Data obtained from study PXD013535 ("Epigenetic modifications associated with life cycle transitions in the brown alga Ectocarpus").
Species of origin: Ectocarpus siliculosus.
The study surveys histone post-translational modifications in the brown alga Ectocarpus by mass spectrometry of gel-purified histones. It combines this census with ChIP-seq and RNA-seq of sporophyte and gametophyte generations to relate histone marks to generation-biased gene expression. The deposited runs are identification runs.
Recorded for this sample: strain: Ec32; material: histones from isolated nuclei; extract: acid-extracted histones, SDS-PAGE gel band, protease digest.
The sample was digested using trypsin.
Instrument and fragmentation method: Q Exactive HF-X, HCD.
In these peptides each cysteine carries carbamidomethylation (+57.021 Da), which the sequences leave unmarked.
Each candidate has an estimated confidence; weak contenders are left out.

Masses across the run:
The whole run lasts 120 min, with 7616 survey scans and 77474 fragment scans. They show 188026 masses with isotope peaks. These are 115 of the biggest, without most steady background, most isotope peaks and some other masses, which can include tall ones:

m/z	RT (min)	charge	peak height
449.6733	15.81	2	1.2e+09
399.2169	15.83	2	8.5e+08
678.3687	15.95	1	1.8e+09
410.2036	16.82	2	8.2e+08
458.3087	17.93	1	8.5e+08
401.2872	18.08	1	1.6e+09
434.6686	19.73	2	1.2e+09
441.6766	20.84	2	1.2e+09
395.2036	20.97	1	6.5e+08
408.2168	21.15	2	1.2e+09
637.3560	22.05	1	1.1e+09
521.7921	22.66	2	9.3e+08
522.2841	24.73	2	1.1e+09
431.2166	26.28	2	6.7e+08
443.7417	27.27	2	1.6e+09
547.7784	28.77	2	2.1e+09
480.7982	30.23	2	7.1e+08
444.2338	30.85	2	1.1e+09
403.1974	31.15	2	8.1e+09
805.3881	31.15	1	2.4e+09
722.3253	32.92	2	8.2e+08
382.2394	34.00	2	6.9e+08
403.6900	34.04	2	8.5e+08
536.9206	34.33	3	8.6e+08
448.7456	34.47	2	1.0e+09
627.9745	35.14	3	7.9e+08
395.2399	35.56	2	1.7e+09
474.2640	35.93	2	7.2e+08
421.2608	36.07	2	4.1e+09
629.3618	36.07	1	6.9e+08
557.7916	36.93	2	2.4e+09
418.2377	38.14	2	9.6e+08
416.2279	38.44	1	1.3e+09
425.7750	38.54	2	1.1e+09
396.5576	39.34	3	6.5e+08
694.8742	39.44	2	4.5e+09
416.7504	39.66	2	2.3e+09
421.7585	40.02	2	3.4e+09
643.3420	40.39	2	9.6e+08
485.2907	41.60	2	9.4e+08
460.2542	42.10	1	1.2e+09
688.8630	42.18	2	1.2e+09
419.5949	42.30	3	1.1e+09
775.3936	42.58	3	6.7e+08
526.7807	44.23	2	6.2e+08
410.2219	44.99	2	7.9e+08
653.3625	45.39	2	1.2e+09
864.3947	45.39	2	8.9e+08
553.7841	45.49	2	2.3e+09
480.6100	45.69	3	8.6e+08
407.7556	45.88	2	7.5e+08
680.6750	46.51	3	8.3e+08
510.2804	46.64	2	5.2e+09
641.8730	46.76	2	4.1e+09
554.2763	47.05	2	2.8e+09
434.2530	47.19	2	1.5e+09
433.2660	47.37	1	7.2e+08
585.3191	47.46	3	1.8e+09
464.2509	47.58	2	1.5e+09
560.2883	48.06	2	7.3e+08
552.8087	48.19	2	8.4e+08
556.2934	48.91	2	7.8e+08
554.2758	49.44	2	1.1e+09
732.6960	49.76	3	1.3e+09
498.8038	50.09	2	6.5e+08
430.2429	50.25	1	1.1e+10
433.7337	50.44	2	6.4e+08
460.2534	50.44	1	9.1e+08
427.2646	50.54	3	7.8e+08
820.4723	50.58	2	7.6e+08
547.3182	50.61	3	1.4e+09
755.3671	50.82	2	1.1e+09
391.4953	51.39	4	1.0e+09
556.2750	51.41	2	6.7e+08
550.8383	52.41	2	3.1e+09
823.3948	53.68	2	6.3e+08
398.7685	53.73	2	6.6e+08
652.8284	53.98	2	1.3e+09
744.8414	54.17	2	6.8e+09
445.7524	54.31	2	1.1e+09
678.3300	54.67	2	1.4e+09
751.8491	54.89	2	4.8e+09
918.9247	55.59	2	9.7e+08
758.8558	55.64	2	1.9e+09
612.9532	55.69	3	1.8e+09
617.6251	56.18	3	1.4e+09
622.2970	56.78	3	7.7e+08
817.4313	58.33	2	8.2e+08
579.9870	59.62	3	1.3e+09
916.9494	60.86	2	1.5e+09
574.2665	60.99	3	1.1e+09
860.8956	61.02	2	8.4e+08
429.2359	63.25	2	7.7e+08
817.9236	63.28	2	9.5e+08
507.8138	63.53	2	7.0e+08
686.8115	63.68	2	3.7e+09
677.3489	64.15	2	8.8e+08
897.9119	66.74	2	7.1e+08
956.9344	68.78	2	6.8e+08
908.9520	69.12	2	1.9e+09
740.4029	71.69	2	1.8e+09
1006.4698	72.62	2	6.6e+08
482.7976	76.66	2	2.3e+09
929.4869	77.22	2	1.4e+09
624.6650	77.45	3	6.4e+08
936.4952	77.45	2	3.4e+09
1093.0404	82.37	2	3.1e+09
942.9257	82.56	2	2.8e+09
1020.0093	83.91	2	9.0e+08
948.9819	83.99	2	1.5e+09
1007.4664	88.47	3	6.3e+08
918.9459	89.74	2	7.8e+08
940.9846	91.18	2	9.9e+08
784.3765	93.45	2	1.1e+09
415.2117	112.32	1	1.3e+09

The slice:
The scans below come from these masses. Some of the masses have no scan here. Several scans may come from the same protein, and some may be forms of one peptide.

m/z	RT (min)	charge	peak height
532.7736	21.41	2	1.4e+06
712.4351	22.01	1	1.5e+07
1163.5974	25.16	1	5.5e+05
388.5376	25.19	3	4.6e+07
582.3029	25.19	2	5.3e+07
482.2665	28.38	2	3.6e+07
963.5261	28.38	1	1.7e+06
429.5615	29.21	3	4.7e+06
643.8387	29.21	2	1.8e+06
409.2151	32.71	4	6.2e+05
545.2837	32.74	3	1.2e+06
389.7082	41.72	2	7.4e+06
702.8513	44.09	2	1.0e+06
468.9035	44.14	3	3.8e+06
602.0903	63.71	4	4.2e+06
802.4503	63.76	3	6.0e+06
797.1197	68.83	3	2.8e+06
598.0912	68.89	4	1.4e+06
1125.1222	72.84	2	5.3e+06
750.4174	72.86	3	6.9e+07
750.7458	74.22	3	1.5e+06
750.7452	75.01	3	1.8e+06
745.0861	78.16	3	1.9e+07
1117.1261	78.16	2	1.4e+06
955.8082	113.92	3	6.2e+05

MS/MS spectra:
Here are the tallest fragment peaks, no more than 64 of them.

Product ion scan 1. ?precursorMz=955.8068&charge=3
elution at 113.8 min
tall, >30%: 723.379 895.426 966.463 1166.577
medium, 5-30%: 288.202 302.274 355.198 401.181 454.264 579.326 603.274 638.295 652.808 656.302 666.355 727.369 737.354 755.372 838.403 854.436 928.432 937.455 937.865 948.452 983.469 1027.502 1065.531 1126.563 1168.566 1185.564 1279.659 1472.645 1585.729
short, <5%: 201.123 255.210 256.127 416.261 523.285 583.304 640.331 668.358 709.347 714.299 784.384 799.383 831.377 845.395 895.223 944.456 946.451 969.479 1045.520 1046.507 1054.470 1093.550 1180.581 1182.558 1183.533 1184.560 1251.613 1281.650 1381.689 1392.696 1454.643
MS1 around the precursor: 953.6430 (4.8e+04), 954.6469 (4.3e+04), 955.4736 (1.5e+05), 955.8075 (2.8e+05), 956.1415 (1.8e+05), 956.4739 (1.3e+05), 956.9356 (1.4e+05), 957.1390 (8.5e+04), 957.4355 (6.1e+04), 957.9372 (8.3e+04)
Rank 1: none found
Several fragments fit a peptide of similar m/z: VDWPSAVVEGGSSGSGLLTVAGDGSYQLR, charge 3, m/z 955.47; its peaks: y2 288.202, b3 401.181, y3 416.261, y4 579.326, b6 656.302, y5 666.355, y6 723.379, b7 755.372, y7 838.403, b8 854.436, y8 895.426, y9 966.463, y10 1065.531, y11 1166.577, b12 1184.560, y12 1279.659

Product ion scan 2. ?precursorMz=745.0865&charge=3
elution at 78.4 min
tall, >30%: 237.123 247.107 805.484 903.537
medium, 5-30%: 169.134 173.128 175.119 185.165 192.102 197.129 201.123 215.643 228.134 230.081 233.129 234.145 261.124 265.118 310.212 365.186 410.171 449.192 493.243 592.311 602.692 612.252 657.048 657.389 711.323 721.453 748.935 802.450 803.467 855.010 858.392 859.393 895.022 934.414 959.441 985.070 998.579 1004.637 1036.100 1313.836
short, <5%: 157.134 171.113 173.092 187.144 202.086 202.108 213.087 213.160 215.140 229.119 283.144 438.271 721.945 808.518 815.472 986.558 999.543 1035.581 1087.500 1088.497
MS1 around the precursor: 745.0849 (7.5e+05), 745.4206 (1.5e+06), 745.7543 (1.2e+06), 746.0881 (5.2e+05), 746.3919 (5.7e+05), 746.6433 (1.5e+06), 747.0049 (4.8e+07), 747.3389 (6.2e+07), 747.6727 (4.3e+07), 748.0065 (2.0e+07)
Rank 1: YTYPVLTQLRPVPLVQMSK
Probability: 0.99
Annotated peaks:
234.145 → y2
365.186 → y3
493.243 → y4
592.311 → y5
802.450 → y7
998.579 → y9
748.935 → y13^2
805.484 → y14^2
855.010 → y15^2
903.537 → y16^2
602.692 → y16^3
985.070 → y17^2
657.048 → y17^3
265.118 → b2
895.022 → y16-NH3^2
247.107 → b2-H2O
410.171 → b3-H2O
237.123 → a2
169.134 → PV-CO internal
185.165 → VL-CO internal
187.144 → LT-CO internal
197.129 → PV internal
213.160 → VL internal
215.140 → LT internal
228.134 → VQ internal
233.129 → YP-CO internal
261.124 → YP internal
310.212 → PVL internal
438.271 → PLVQ internal

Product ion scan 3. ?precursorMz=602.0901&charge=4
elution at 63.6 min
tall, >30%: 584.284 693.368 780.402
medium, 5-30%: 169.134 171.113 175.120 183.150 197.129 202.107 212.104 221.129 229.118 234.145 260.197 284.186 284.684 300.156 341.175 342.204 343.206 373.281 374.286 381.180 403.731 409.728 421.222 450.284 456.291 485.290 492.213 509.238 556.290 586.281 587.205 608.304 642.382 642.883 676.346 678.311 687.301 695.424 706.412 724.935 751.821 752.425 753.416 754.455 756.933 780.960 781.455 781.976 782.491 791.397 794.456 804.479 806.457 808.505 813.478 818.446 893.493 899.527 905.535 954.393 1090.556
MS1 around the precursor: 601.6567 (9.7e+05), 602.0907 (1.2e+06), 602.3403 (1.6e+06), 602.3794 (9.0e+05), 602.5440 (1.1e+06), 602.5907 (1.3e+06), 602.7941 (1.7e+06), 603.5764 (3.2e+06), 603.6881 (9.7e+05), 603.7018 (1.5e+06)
Rank 1: RYTYPVLTQLRPVPLVQM(ox)SK
Probability: 0.99
Annotated peaks:
234.145 → y2
381.180 → y3
509.238 → y4
608.304 → y5
818.446 → y7
409.728 → y7^2
642.382 → y11^2
706.412 → y12^2
756.933 → y13^2
813.478 → y14^2
421.222 → b3
584.284 → b4
341.175 → b5^2
780.402 → b6
893.493 → b7
794.456 → b13^2
899.527 → b15^2
492.213 → y4-NH3
724.935 → y13-CH4SO^2
804.479 → y14-H2O^2
202.107 → b3-H2O^2
556.290 → a4
169.134 → PV-CO internal
197.129 → PV internal
450.284 → RPVP internal
642.883 → y11^2 isotope

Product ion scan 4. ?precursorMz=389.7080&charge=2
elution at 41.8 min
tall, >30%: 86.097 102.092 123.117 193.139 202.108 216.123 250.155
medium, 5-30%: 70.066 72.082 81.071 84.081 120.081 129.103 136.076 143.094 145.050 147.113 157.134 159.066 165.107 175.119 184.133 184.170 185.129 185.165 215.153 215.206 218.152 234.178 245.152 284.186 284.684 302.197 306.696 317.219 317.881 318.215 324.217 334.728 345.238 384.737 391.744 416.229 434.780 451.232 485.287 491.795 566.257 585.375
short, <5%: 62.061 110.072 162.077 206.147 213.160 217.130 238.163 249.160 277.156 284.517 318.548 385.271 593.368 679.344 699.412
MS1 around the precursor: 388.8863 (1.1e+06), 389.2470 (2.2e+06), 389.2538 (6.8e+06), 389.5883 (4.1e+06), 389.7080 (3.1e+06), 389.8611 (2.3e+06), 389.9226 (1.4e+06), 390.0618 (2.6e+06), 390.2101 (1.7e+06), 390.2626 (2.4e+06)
Rank 1: none found

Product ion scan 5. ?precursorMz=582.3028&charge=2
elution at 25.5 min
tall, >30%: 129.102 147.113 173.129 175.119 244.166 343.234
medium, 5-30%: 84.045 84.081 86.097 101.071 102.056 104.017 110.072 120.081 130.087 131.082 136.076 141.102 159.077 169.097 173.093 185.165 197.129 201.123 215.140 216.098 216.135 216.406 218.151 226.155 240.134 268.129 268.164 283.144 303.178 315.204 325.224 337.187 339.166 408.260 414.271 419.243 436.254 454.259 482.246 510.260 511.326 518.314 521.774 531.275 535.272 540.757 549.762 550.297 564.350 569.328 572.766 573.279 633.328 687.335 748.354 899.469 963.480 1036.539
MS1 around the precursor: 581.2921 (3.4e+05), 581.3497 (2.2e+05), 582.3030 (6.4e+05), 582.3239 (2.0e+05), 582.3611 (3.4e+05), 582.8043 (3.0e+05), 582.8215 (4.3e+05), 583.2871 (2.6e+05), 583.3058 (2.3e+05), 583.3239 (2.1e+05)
Rank 1: SLSKDPEM(ox)LK
Probability: 0.90
Annotated peaks:
147.113 → y1
633.328 → y5
748.354 → y6
963.480 → y8
482.246 → y8^2
201.123 → b2
531.275 → b5
129.102 → y1-H2O
130.087 → y1-NH3
343.234 → y3-CH4SO
569.328 → y5-CH4SO
173.129 → a2
84.045 → imm. E-H2O
84.081 → imm. K-NH3
86.097 → imm. L/I
102.056 → imm. E

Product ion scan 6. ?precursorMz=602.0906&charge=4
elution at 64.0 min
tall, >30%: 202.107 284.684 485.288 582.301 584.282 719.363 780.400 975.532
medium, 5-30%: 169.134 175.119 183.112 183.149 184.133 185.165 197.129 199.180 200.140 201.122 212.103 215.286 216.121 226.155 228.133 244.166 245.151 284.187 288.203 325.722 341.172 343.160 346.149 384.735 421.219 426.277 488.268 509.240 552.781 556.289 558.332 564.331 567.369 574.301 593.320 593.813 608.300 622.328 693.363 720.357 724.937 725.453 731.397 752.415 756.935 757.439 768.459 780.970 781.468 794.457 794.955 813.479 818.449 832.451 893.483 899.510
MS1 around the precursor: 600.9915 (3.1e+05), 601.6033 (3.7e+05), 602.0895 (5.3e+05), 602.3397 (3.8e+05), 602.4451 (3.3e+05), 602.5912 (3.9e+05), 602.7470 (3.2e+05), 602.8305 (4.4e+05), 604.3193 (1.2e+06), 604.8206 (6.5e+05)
The same precursor as scan 3 and at about the same time. The peaks in common include that scan's b7, b13^2, b15^2, y4, y5, y7, y13^2 and y14^2.
Rank 1: RYTYPVLTQLRPVPLVQM(ox)SK
Probability: 0.90
Annotated peaks:
509.240 → y4
608.300 → y5
818.449 → y7
756.935 → y13^2
813.479 → y14^2
421.219 → b3
584.282 → b4
341.172 → b5^2
780.400 → b6
893.483 → b7
794.457 → b13^2
899.510 → b15^2
724.937 → y13-CH4SO^2
202.107 → b3-H2O^2
556.289 → a4
757.439 → y13^2 isotope
794.955 → b13^2 isotope

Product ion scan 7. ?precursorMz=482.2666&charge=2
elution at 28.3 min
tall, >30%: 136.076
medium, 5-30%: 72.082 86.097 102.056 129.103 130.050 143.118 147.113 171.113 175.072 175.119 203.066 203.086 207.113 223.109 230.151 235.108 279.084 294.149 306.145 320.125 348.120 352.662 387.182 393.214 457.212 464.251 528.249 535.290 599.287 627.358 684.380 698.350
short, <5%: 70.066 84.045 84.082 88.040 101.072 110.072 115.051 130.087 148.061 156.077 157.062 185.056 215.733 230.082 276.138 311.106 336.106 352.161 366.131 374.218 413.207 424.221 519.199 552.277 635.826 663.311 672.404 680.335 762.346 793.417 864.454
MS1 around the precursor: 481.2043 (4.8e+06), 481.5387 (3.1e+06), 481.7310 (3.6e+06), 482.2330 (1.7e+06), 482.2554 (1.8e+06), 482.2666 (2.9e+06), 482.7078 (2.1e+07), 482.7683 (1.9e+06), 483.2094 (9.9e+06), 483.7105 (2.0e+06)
Rank 1: VALQQYNK
Probability: 0.99
Annotated peaks:
147.113 → y1
424.221 → y3
552.277 → y4
680.335 → y5
793.417 → y6
864.454 → y7
171.113 → b2
129.103 → y1-H2O
130.087 → y1-NH3
663.311 → y5-NH3
143.118 → a2
72.082 → imm. V
84.045 → imm. Q-NH3
84.082 → imm. K-NH3
86.097 → imm. L/I
101.072 → imm. Q
136.076 → imm. Y
Apparently also in the isolation window: DSYAAYM(ox)K, charge 2, m/z 482.71; its peaks: b2 203.066, y2 294.149, b3 366.131, y3 457.212, y4 528.249, y5 599.287, y6 762.346

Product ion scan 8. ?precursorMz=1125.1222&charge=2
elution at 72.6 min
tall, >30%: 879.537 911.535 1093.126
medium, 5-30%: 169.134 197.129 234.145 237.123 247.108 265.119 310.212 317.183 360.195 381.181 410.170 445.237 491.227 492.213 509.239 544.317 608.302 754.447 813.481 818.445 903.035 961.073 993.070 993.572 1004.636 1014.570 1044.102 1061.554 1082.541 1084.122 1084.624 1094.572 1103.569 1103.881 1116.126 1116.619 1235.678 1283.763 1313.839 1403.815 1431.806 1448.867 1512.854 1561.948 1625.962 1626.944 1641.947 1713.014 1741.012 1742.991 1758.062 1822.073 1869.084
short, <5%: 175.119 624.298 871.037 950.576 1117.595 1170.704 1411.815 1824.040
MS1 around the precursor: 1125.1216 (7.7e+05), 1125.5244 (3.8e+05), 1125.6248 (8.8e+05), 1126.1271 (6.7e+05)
Against scan 2, this peptide measures about 15.99 Da heavier. Recurring here: scan 2's b2 and y2. Shifted by that mass: scan 2's y3 to 381.181, y4 to 509.239, y5 to 608.302, y7 to 818.445, y9 to 1014.570.
Rank 1: YTYPVLTQLRPVPLVQM(ox)SK
Probability: 0.99
Annotated peaks:
234.145 → y2
381.181 → y3
509.239 → y4
608.302 → y5
818.445 → y7
1014.570 → y9
1283.763 → y11
1411.815 → y12
1512.854 → y13
1625.962 → y14
813.481 → y14^2
1822.073 → y16
911.535 → y16^2
993.070 → y17^2
265.119 → b2
624.298 → b5
1235.678 → b10
1431.806 → b12
1641.947 → b14
1741.012 → b15
1869.084 → b16
317.183 → y3-CH4SO
491.227 → y4-H2O
492.213 → y4-NH3
754.447 → y7-CH4SO
950.576 → y9-CH4SO
1448.867 → y13-CH4SO
1561.948 → y14-CH4SO
1758.062 → y16-CH4SO
879.537 → y16-CH4SO^2
903.035 → y16-NH3^2
961.073 → y17-CH4SO^2
247.108 → b2-H2O
410.170 → b3-H2O
1061.554 → b9-H2O
237.123 → a2
1403.815 → a12
1713.014 → a15
1093.126 → parent-CH4SO^2
1116.126 → parent-H2O^2
1116.619 → parent-NH3^2
169.134 → PV-CO internal
197.129 → PV internal
310.212 → PVL internal
360.195 → YPV internal
993.572 → y17^2 isotope

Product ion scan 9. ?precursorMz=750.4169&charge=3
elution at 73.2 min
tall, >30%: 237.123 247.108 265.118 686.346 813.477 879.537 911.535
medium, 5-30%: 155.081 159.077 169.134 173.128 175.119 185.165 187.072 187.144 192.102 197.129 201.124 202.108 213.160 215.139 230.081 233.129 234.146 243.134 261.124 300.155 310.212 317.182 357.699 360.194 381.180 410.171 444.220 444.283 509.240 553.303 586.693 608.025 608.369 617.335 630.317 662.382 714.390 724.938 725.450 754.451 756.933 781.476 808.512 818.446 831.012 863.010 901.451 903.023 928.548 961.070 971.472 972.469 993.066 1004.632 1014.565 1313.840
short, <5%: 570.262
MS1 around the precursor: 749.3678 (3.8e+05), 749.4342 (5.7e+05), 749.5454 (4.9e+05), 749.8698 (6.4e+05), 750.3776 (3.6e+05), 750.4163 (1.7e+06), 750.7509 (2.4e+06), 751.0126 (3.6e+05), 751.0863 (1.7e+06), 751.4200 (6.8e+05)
Same neutral mass as scan 8, in a different charge state. The peaks in common include scan 8's y2, y3, y4, y7, y9, y14^2, y16^2 and y17^2.
Rank 1: YTYPVLTQLRPVPLVQM(ox)SK
Probability: 0.99
Annotated peaks:
234.146 → y2
381.180 → y3
509.240 → y4
818.446 → y7
1014.565 → y9
756.933 → y13^2
813.477 → y14^2
863.010 → y15^2
911.535 → y16^2
608.025 → y16^3
993.066 → y17^2
662.382 → y17^3
265.118 → b2
317.182 → y3-CH4SO
754.451 → y7-CH4SO
724.938 → y13-CH4SO^2
781.476 → y14-CH4SO^2
831.012 → y15-CH4SO^2
879.537 → y16-CH4SO^2
903.023 → y16-NH3^2
961.070 → y17-CH4SO^2
247.108 → b2-H2O
410.171 → b3-H2O
237.123 → a2
310.212 → PVL internal
360.194 → YPV internal

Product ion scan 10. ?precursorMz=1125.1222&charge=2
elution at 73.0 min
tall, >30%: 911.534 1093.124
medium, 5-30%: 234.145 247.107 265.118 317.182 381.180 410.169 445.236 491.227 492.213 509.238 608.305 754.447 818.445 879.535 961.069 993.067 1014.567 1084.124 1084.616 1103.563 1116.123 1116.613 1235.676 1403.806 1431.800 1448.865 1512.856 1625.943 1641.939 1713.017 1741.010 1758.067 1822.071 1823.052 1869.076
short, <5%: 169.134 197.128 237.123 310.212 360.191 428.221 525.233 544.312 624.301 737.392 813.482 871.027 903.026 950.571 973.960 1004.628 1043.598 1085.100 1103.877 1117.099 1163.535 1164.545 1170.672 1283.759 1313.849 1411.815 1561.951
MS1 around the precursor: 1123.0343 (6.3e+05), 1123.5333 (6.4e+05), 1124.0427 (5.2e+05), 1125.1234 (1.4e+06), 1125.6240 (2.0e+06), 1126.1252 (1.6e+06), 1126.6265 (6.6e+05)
The same precursor as scan 8 and at about the same time. The peaks in common include scan 8's y11, y12, y13, y14, y14^2, y16, y16^2 and y17^2.
Rank 1: YTYPVLTQLRPVPLVQM(ox)SK
Probability: 0.99
Annotated peaks:
234.145 → y2
381.180 → y3
509.238 → y4
608.305 → y5
818.445 → y7
1014.567 → y9
1170.672 → y10
1283.759 → y11
1411.815 → y12
1512.856 → y13
1625.943 → y14
813.482 → y14^2
1822.071 → y16
911.534 → y16^2
993.067 → y17^2
1043.598 → y18^2
265.118 → b2
525.233 → b4
624.301 → b5
737.392 → b6
1235.676 → b10
1431.800 → b12
1641.939 → b14
1741.010 → b15
1869.076 → b16
317.182 → y3-CH4SO
491.227 → y4-H2O
492.213 → y4-NH3
544.312 → y5-CH4SO
754.447 → y7-CH4SO
950.571 → y9-CH4SO
1448.865 → y13-CH4SO
1561.951 → y14-CH4SO
1758.067 → y16-CH4SO
879.535 → y16-CH4SO^2
903.026 → y16-NH3^2
961.069 → y17-CH4SO^2
247.107 → b2-H2O
410.169 → b3-H2O
237.123 → a2
1403.806 → a12
1713.017 → a15
1093.124 → parent-CH4SO^2
1116.123 → parent-H2O^2
1116.613 → parent-NH3^2
169.134 → PV-CO internal
197.128 → PV internal
310.212 → PVL internal
360.191 → YPV internal

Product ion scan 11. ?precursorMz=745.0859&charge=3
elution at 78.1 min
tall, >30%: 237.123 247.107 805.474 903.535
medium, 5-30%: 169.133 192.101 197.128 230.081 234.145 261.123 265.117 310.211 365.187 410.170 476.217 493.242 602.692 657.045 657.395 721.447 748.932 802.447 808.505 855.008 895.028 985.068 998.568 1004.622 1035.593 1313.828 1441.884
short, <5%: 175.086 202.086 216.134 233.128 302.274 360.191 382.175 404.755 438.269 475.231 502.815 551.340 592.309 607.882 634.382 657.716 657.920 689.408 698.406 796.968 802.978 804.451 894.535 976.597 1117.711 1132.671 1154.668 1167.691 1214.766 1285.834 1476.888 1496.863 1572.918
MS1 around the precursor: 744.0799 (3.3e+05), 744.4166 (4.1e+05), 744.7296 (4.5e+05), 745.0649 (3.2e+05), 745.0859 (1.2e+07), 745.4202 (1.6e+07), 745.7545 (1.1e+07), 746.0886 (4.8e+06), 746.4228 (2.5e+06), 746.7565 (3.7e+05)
The same precursor as scan 2 and at about the same time. The peaks in common include scan 2's y9, y13^2, y14^2, y15^2, y16^2, y16^3, y17^2 and y17^3.
Rank 1: YTYPVLTQLRPVPLVQMSK
Probability: 0.99
Annotated peaks:
234.145 → y2
365.187 → y3
493.242 → y4
592.309 → y5
802.447 → y7
998.568 → y9
1154.668 → y10
634.382 → y11^2
698.406 → y12^2
1496.863 → y13
748.932 → y13^2
805.474 → y14^2
855.008 → y15^2
903.535 → y16^2
602.692 → y16^3
985.068 → y17^2
657.045 → y17^3
1035.593 → y18^2
265.117 → b2
216.134 → y2-H2O
475.231 → y4-H2O
476.217 → y4-NH3
689.408 → y12-H2O^2
796.968 → y14-NH3^2
894.535 → y16-H2O^2
895.028 → y16-NH3^2
247.107 → b2-H2O
410.170 → b3-H2O
237.123 → a2
169.133 → PV-CO internal
197.128 → PV internal
233.128 → YP-CO internal
261.123 → YP internal
310.211 → PVL internal
360.191 → YPV internal
438.269 → PLVQ internal

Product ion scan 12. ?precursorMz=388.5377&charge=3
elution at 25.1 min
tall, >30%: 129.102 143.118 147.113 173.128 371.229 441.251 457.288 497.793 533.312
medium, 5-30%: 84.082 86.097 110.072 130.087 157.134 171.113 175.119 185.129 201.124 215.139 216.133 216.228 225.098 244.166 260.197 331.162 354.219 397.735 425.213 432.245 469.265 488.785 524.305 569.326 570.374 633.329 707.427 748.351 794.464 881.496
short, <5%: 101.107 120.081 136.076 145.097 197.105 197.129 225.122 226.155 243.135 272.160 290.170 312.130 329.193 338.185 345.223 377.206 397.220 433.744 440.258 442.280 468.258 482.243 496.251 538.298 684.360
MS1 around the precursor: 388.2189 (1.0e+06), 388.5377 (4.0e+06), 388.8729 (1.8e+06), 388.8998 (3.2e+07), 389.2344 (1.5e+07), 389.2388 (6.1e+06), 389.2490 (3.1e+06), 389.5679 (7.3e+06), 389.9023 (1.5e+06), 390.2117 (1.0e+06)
Same neutral mass as scan 5, at another charge and at about the same time. Shared peaks include that scan's b2, y1, y5, y6 and y8^2.
Rank 1: SLSKDPEM(ox)LK
Probability: 0.99
Annotated peaks:
147.113 → y1
260.197 → y2
633.329 → y5
748.351 → y6
482.243 → y8^2
201.124 → b2
129.102 → y1-H2O
130.087 → y1-NH3
569.326 → y5-CH4SO
684.360 → y6-CH4SO
173.128 → a2
84.082 → imm. K-NH3
86.097 → imm. L/I
101.107 → imm. K
Apparently also in the isolation window: VALSSHLGRPK, charge 3, m/z 388.90; its peaks: b2 171.113, y2 244.166, b4 371.229, y4 457.288, y5 570.374, y6 707.427, y7 794.464, y8 881.496

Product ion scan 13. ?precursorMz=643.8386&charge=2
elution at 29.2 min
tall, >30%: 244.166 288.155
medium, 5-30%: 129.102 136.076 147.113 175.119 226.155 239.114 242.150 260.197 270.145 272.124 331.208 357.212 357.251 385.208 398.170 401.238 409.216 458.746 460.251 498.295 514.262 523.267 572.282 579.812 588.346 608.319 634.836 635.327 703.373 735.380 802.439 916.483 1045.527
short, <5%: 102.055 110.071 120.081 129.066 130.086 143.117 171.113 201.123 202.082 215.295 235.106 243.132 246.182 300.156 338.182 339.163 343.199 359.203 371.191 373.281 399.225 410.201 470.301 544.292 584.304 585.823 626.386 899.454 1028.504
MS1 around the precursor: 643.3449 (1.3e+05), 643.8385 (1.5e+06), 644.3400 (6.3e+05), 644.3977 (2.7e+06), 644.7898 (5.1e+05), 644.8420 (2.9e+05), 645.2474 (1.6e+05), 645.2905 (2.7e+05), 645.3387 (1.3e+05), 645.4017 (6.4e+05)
Rank 1: AGLENVDKEGVR
Probability: 0.99
Annotated peaks:
175.119 → y1
331.208 → y3
460.251 → y4
588.346 → y5
703.373 → y6
802.439 → y7
916.483 → y8
458.746 → y8^2
1045.527 → y9
523.267 → y9^2
579.812 → y10^2
608.319 → y11^2
129.066 → b2
242.150 → b3
371.191 → b4
584.304 → b6
899.454 → y8-NH3
1028.504 → y9-NH3
514.262 → y9-H2O^2
343.199 → a4
634.836 → parent-H2O^2
635.327 → parent-NH3^2
300.156 → GLE internal
102.055 → imm. E

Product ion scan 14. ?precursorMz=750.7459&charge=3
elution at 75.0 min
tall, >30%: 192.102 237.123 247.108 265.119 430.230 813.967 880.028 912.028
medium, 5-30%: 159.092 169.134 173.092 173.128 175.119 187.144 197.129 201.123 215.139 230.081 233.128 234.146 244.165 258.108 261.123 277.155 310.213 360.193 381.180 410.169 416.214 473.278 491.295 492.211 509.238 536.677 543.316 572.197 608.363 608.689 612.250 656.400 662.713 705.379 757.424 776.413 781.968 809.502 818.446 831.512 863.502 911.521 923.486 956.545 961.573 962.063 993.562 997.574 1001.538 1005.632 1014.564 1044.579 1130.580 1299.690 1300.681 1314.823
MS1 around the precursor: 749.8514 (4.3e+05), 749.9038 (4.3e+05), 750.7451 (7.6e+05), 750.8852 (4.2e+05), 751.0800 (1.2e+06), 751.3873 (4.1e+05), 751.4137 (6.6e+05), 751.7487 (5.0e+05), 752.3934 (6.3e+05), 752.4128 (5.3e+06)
Against scan 8, this peptide measures about 0.99 Da heavier. The peaks in common include that scan's b2, y2, y3, y4, y7 and y9. Shifted by that mass, divided by the ion's charge: that scan's y14^2 to 813.967, y16^2 to 912.028, y17^2 to 993.562.
Rank 1: YTYPVLTQ(deam)LRPVPLVQM(ox)SK
Probability: 0.95
Annotated peaks:
234.146 → y2
381.180 → y3
509.238 → y4
818.446 → y7
1014.564 → y9
757.424 → y13^2
813.967 → y14^2
863.502 → y15^2
912.028 → y16^2
993.562 → y17^2
662.713 → y17^3
265.119 → b2
492.211 → y4-NH3
781.968 → y14-CH4SO^2
880.028 → y16-CH4SO^2
247.108 → b2-H2O
410.169 → b3-H2O
237.123 → a2
310.213 → PVL internal
360.193 → YPV internal
473.278 → YPVL internal

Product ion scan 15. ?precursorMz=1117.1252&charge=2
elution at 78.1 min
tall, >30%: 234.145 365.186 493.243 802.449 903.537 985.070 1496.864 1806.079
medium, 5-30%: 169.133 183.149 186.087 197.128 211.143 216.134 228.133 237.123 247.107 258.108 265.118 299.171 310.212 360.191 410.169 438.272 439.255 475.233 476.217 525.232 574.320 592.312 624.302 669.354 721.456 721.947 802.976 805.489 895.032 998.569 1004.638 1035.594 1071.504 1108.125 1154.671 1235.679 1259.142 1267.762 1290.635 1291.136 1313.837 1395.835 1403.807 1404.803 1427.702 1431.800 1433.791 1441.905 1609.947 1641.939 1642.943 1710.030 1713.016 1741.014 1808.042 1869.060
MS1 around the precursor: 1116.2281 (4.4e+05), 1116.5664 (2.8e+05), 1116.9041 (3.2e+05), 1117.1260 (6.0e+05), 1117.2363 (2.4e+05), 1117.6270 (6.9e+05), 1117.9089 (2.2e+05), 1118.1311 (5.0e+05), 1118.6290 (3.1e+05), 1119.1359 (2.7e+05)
Same neutral mass as scan 11, at another charge and at about the same time. Shared peaks include that scan's y5, y7, y9, y10, y13, y16^2, y17^2 and y18^2.
Rank 1: YTYPVLTQLRPVPLVQMSK
Probability: 0.99
Annotated peaks:
234.145 → y2
365.186 → y3
493.243 → y4
592.312 → y5
802.449 → y7
998.569 → y9
1154.671 → y10
1267.762 → y11
1496.864 → y13
1609.947 → y14
1806.079 → y16
903.537 → y16^2
985.070 → y17^2
1035.594 → y18^2
265.118 → b2
525.232 → b4
624.302 → b5
1235.679 → b10
1431.800 → b12
1641.939 → b14
1741.014 → b15
1869.060 → b16
216.134 → y2-H2O
475.233 → y4-H2O
476.217 → y4-NH3
895.032 → y16-NH3^2
247.107 → b2-H2O
410.169 → b3-H2O
237.123 → a2
1403.807 → a12
1713.016 → a15
1108.125 → parent-H2O^2
169.133 → PV-CO internal
183.149 → PL-CO internal
197.128 → PV internal
211.143 → PL internal
228.133 → VQ internal
310.212 → PVL internal
360.191 → YPV internal
438.272 → PLVQ internal
1404.803 → a12 isotope
1642.943 → b14 isotope

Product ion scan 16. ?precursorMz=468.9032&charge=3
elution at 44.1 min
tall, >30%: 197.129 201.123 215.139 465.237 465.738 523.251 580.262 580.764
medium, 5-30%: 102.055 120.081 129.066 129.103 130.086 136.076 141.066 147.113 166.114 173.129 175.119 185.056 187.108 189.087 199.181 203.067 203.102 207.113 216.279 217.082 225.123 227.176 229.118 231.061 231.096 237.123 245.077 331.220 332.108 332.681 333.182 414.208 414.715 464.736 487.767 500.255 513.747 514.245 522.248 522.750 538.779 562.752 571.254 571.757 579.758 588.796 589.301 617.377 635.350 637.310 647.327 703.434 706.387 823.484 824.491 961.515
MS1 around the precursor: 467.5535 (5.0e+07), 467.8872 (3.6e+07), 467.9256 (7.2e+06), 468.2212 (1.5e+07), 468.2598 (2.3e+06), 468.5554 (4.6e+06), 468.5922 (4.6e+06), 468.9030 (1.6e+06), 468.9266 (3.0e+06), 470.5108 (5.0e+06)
Rank 1: DLSDEDISNLRK
Probability: 0.90
Annotated peaks:
147.113 → y1
617.377 → y5
487.767 → y8^2
588.796 → y10^2
229.118 → b2
129.103 → y1-H2O
130.086 → y1-NH3
201.123 → a2
102.055 → imm. E

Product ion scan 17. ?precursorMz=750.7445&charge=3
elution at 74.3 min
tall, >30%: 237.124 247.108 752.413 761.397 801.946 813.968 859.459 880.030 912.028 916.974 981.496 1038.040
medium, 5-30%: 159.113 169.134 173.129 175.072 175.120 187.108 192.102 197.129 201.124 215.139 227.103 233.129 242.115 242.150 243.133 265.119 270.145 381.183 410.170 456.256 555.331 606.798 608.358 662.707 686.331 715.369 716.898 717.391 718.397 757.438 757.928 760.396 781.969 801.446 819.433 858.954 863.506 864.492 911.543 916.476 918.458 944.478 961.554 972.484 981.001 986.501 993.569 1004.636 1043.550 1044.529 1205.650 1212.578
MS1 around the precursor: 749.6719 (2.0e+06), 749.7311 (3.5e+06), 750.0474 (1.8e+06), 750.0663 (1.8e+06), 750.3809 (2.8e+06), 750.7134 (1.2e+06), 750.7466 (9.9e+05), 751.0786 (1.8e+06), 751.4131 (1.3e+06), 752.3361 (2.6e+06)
Same precursor as scan 14. A modification may sit on another residue here, which would move the fragments between the two sites. Shared peaks include scan 14's b2, y3, y13^2, y14^2, y15^2, y16^2 and y17^2.
Rank 1: YTYPVLTQLRPVPLVQ(deam)M(ox)SK
Probability: 0.80
Runners-up: another sequence or form 0.20
Annotated peaks:
381.183 → y3
819.433 → y7
757.438 → y13^2
813.968 → y14^2
863.506 → y15^2
912.028 → y16^2
608.358 → y16^3
993.569 → y17^2
265.119 → b2
781.969 → y14-CH4SO^2
880.030 → y16-CH4SO^2
247.108 → b2-H2O
410.170 → b3-H2O
1043.550 → b18-H2O^2
237.124 → a2

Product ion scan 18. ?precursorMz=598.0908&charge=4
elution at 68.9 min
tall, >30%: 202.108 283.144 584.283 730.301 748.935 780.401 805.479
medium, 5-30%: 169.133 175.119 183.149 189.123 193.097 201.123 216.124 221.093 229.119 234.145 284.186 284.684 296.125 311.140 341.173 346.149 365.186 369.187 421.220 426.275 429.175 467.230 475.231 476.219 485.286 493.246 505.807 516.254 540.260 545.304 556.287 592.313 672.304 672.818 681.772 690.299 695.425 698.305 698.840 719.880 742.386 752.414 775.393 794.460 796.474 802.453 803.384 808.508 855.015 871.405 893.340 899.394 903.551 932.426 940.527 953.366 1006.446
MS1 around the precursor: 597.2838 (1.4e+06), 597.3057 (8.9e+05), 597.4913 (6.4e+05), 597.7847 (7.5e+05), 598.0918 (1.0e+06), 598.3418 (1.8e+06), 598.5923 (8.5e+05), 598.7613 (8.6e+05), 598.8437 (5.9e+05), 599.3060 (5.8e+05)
Relative to scan 3, this peptide measures about 16.00 Da lighter. The peaks in common include that scan's b3, b4, b5^2, b6, b13^2 and y2. Moved by the same mass, divided by the ion's charge: that scan's y3 to 365.186, y4 to 493.246, y5 to 592.313, y7 to 802.453, y13^2 to 748.935.
Rank 1: RYTYPVLTQLRPVPLVQMSK
Probability: 0.99
Annotated peaks:
234.145 → y2
365.186 → y3
493.246 → y4
592.313 → y5
802.453 → y7
748.935 → y13^2
805.479 → y14^2
855.015 → y15^2
903.551 → y16^2
421.220 → b3
584.283 → b4
341.173 → b5^2
780.401 → b6
794.460 → b13^2
475.231 → y4-H2O
476.219 → y4-NH3
796.474 → y14-H2O^2
202.108 → b3-H2O^2
556.287 → a4
752.414 → a6

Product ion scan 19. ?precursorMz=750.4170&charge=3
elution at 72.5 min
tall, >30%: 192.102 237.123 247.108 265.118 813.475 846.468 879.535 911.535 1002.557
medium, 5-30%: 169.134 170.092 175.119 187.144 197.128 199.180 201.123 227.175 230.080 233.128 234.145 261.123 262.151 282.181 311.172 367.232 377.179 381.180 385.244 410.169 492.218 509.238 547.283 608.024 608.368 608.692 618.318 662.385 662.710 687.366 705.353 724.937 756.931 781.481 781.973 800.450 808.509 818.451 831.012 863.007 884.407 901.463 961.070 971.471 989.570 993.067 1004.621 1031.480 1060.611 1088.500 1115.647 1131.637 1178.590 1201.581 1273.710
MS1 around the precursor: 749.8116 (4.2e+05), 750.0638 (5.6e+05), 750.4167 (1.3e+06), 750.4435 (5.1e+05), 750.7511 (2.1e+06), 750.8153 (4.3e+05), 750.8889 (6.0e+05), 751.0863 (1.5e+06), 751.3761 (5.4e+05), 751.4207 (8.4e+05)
Same precursor as scan 9. The peaks in common include that scan's y4, y7, y13^2, y14^2, y15^2, y16^2, y16^3 and y17^2.
Rank 1: YTYPVLTQLRPVPLVQM(ox)SK
Probability: 0.99
Annotated peaks:
234.145 → y2
381.180 → y3
509.238 → y4
818.451 → y7
756.931 → y13^2
813.475 → y14^2
863.007 → y15^2
911.535 → y16^2
608.024 → y16^3
993.067 → y17^2
265.118 → b2
492.218 → y4-NH3
724.937 → y13-CH4SO^2
831.012 → y15-CH4SO^2
879.535 → y16-CH4SO^2
961.070 → y17-CH4SO^2
247.108 → b2-H2O
410.169 → b3-H2O
237.123 → a2

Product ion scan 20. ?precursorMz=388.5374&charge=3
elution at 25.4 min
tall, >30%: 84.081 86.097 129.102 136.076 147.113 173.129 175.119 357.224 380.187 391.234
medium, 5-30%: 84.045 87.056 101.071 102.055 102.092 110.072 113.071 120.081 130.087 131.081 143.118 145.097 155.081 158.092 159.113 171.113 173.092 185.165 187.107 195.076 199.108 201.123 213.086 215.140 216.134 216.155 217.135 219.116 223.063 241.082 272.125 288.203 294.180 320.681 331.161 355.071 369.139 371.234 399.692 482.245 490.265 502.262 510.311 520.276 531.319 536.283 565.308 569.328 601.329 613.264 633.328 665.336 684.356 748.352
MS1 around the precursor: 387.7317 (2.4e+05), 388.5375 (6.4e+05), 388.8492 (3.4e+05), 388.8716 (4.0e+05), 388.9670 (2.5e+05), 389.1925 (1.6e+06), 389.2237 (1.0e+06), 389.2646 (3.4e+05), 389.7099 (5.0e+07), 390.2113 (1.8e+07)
Same neutral mass as scan 5, in a different charge state and at about the same time. The peaks in common include scan 5's b2, y1, y5, y6 and y8^2.
Rank 1: SLSKDPEM(ox)LK
Probability: 0.99
Annotated peaks:
147.113 → y1
633.328 → y5
748.352 → y6
482.245 → y8^2
201.123 → b2
129.102 → y1-H2O
130.087 → y1-NH3
569.328 → y5-CH4SO
684.356 → y6-CH4SO
173.129 → a2
331.161 → SKD internal
84.045 → imm. E-H2O
84.081 → imm. K-NH3
86.097 → imm. L/I
102.055 → imm. E

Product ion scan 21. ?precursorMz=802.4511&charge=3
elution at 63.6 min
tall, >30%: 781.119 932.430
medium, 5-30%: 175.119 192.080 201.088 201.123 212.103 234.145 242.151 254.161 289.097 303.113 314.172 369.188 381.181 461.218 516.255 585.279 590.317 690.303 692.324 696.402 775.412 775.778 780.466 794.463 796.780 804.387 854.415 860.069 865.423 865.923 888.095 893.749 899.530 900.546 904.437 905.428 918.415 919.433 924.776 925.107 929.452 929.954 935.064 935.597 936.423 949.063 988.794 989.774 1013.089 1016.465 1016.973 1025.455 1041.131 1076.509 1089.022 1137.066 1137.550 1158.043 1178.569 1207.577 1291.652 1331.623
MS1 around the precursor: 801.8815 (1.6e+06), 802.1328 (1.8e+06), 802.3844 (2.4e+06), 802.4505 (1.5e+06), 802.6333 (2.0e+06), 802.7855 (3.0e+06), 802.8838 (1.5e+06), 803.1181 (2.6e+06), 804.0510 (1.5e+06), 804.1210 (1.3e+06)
The same neutral mass as scan 3, in a different charge state and at about the same time. Recurring here: that scan's b13^2, b15^2, y2 and y3.
Rank 1: RYTYPVLTQLRPVPLVQM(ox)SK
Probability: 0.90
Annotated peaks:
234.145 → y2
381.181 → y3
696.402 → b11^2
794.463 → b13^2
899.530 → b15^2
949.063 → b16^2
1013.089 → b17^2
781.119 → parent-CH4SO^3
796.780 → parent-NH3^3

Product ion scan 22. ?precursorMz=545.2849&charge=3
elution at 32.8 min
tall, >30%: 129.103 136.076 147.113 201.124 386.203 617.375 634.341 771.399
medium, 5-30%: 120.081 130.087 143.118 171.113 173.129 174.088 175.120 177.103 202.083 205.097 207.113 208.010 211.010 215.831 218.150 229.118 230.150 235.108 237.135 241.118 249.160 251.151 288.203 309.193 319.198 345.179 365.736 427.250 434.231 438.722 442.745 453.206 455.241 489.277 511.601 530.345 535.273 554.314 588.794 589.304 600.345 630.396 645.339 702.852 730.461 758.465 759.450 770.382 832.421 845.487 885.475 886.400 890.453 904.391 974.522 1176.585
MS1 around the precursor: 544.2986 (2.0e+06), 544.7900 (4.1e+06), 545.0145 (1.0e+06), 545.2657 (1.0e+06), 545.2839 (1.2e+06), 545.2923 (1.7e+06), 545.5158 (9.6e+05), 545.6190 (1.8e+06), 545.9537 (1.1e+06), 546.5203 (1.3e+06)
Against scan 16, this peptide measures about 229.15 Da heavier. The peaks in common include scan 16's y1, y5 and y10^2.
Rank 1: TKDLSDEDISNLRK
Probability: 0.99
Annotated peaks:
147.113 → y1
530.345 → y4
617.375 → y5
309.193 → y5^2
730.461 → y6
365.736 → y6^2
845.487 → y7
974.522 → y8
1176.585 → y10
588.794 → y10^2
645.339 → y11^2
702.852 → y12^2
511.601 → y13^3
230.150 → b2
345.179 → b3
904.391 → b8
129.103 → y1-H2O
130.087 → y1-NH3
600.345 → y5-NH3

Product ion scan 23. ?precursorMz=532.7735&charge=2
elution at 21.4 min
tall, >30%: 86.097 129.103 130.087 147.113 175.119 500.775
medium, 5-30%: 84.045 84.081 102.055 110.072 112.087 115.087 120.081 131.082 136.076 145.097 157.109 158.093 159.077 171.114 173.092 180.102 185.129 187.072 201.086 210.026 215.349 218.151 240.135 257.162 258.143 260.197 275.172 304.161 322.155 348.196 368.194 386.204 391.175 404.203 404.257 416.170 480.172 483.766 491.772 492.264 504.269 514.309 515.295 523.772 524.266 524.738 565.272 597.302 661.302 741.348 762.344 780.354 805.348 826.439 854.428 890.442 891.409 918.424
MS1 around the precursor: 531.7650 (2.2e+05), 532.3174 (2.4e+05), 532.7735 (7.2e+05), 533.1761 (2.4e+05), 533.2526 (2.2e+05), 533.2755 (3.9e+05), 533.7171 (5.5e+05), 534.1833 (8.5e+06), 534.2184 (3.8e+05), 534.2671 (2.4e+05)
Rank 1: RLM(ox)EN(deam)GSIK
Probability: 0.25
Runners-up: another sequence or form 0.75
Annotated peaks:
147.113 → y1
260.197 → y2
404.257 → y4
661.302 → b5
805.348 → b7
918.424 → b8
129.103 → y1-H2O
130.087 → y1-NH3
890.442 → y8-H2O
891.409 → y8-NH3
597.302 → b5-CH4SO
741.348 → b7-CH4SO
500.775 → parent-CH4SO^2
523.772 → parent-H2O^2
524.266 → parent-NH3^2
240.135 → GSI-H2O internal
258.143 → GSI internal
84.045 → imm. E-H2O
84.081 → imm. K-NH3
86.097 → imm. L/I
102.055 → imm. E
112.087 → imm. R-NH3

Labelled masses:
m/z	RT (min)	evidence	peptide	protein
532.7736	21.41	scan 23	RLM(ox)EN(deam)GSIK (only a guess)	rps13, if the peptide is right
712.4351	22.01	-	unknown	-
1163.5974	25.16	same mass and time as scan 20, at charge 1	SLSKDPEM(ox)LK	NAD(P)-binding domain-containing protein (D7FIH3)
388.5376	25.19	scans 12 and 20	SLSKDPEM(ox)LK	NAD(P)-binding domain-containing protein (D7FIH3)
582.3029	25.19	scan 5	SLSKDPEM(ox)LK	NAD(P)-binding domain-containing protein (D7FIH3)
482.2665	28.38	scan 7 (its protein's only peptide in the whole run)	VALQQYNK	psbY (rests on one peptide)
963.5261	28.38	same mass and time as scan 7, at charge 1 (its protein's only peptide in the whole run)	VALQQYNK	psbY (rests on one peptide)
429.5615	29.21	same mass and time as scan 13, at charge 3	AGLENVDKEGVR	rps13
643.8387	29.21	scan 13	AGLENVDKEGVR	rps13
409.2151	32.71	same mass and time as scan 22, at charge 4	TKDLSDEDISNLRK	rps13
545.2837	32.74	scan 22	TKDLSDEDISNLRK	rps13
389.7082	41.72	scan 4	unknown	-
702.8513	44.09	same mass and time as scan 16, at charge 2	DLSDEDISNLRK	rps13
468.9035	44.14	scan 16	DLSDEDISNLRK	rps13
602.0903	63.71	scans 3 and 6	RYTYPVLTQLRPVPLVQM(ox)SK	NAD(P)-binding domain-containing protein (D7FIH3)
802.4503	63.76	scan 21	RYTYPVLTQLRPVPLVQM(ox)SK	NAD(P)-binding domain-containing protein (D7FIH3)
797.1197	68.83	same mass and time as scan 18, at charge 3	RYTYPVLTQLRPVPLVQMSK	NAD(P)-binding domain-containing protein (D7FIH3)
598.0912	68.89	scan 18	RYTYPVLTQLRPVPLVQMSK	NAD(P)-binding domain-containing protein (D7FIH3)
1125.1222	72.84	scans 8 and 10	YTYPVLTQLRPVPLVQM(ox)SK	NAD(P)-binding domain-containing protein (D7FIH3)
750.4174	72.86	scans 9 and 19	YTYPVLTQLRPVPLVQM(ox)SK	NAD(P)-binding domain-containing protein (D7FIH3)
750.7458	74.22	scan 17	YTYPVLTQLRPVPLVQ(deam)M(ox)SK (uncertain)	NAD(P)-binding domain-containing protein (D7FIH3), if the peptide is right
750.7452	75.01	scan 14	YTYPVLTQ(deam)LRPVPLVQM(ox)SK	NAD(P)-binding domain-containing protein (D7FIH3)
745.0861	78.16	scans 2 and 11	YTYPVLTQLRPVPLVQMSK	NAD(P)-binding domain-containing protein (D7FIH3)
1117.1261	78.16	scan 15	YTYPVLTQLRPVPLVQMSK	NAD(P)-binding domain-containing protein (D7FIH3)
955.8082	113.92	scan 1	unknown	-

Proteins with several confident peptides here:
- Scans 2, 3, 5, 6, 8, 9, 10, 11, 12, 14, 15, 18, 19, 20 and 21: 3 peptides of NAD(P)-binding domain-containing protein (Esi_0120_0054, D7FIH3). These scans cover residues 890-899 and 903-922 of its 928 residues. Scan 17 may belong here too.
- Scans 13, 16 and 22: 3 peptides of Small ribosomal subunit protein uS13c (rps13, D1J733). These scans cover residues 37-62 of its 126 residues. Scan 23 may belong here too.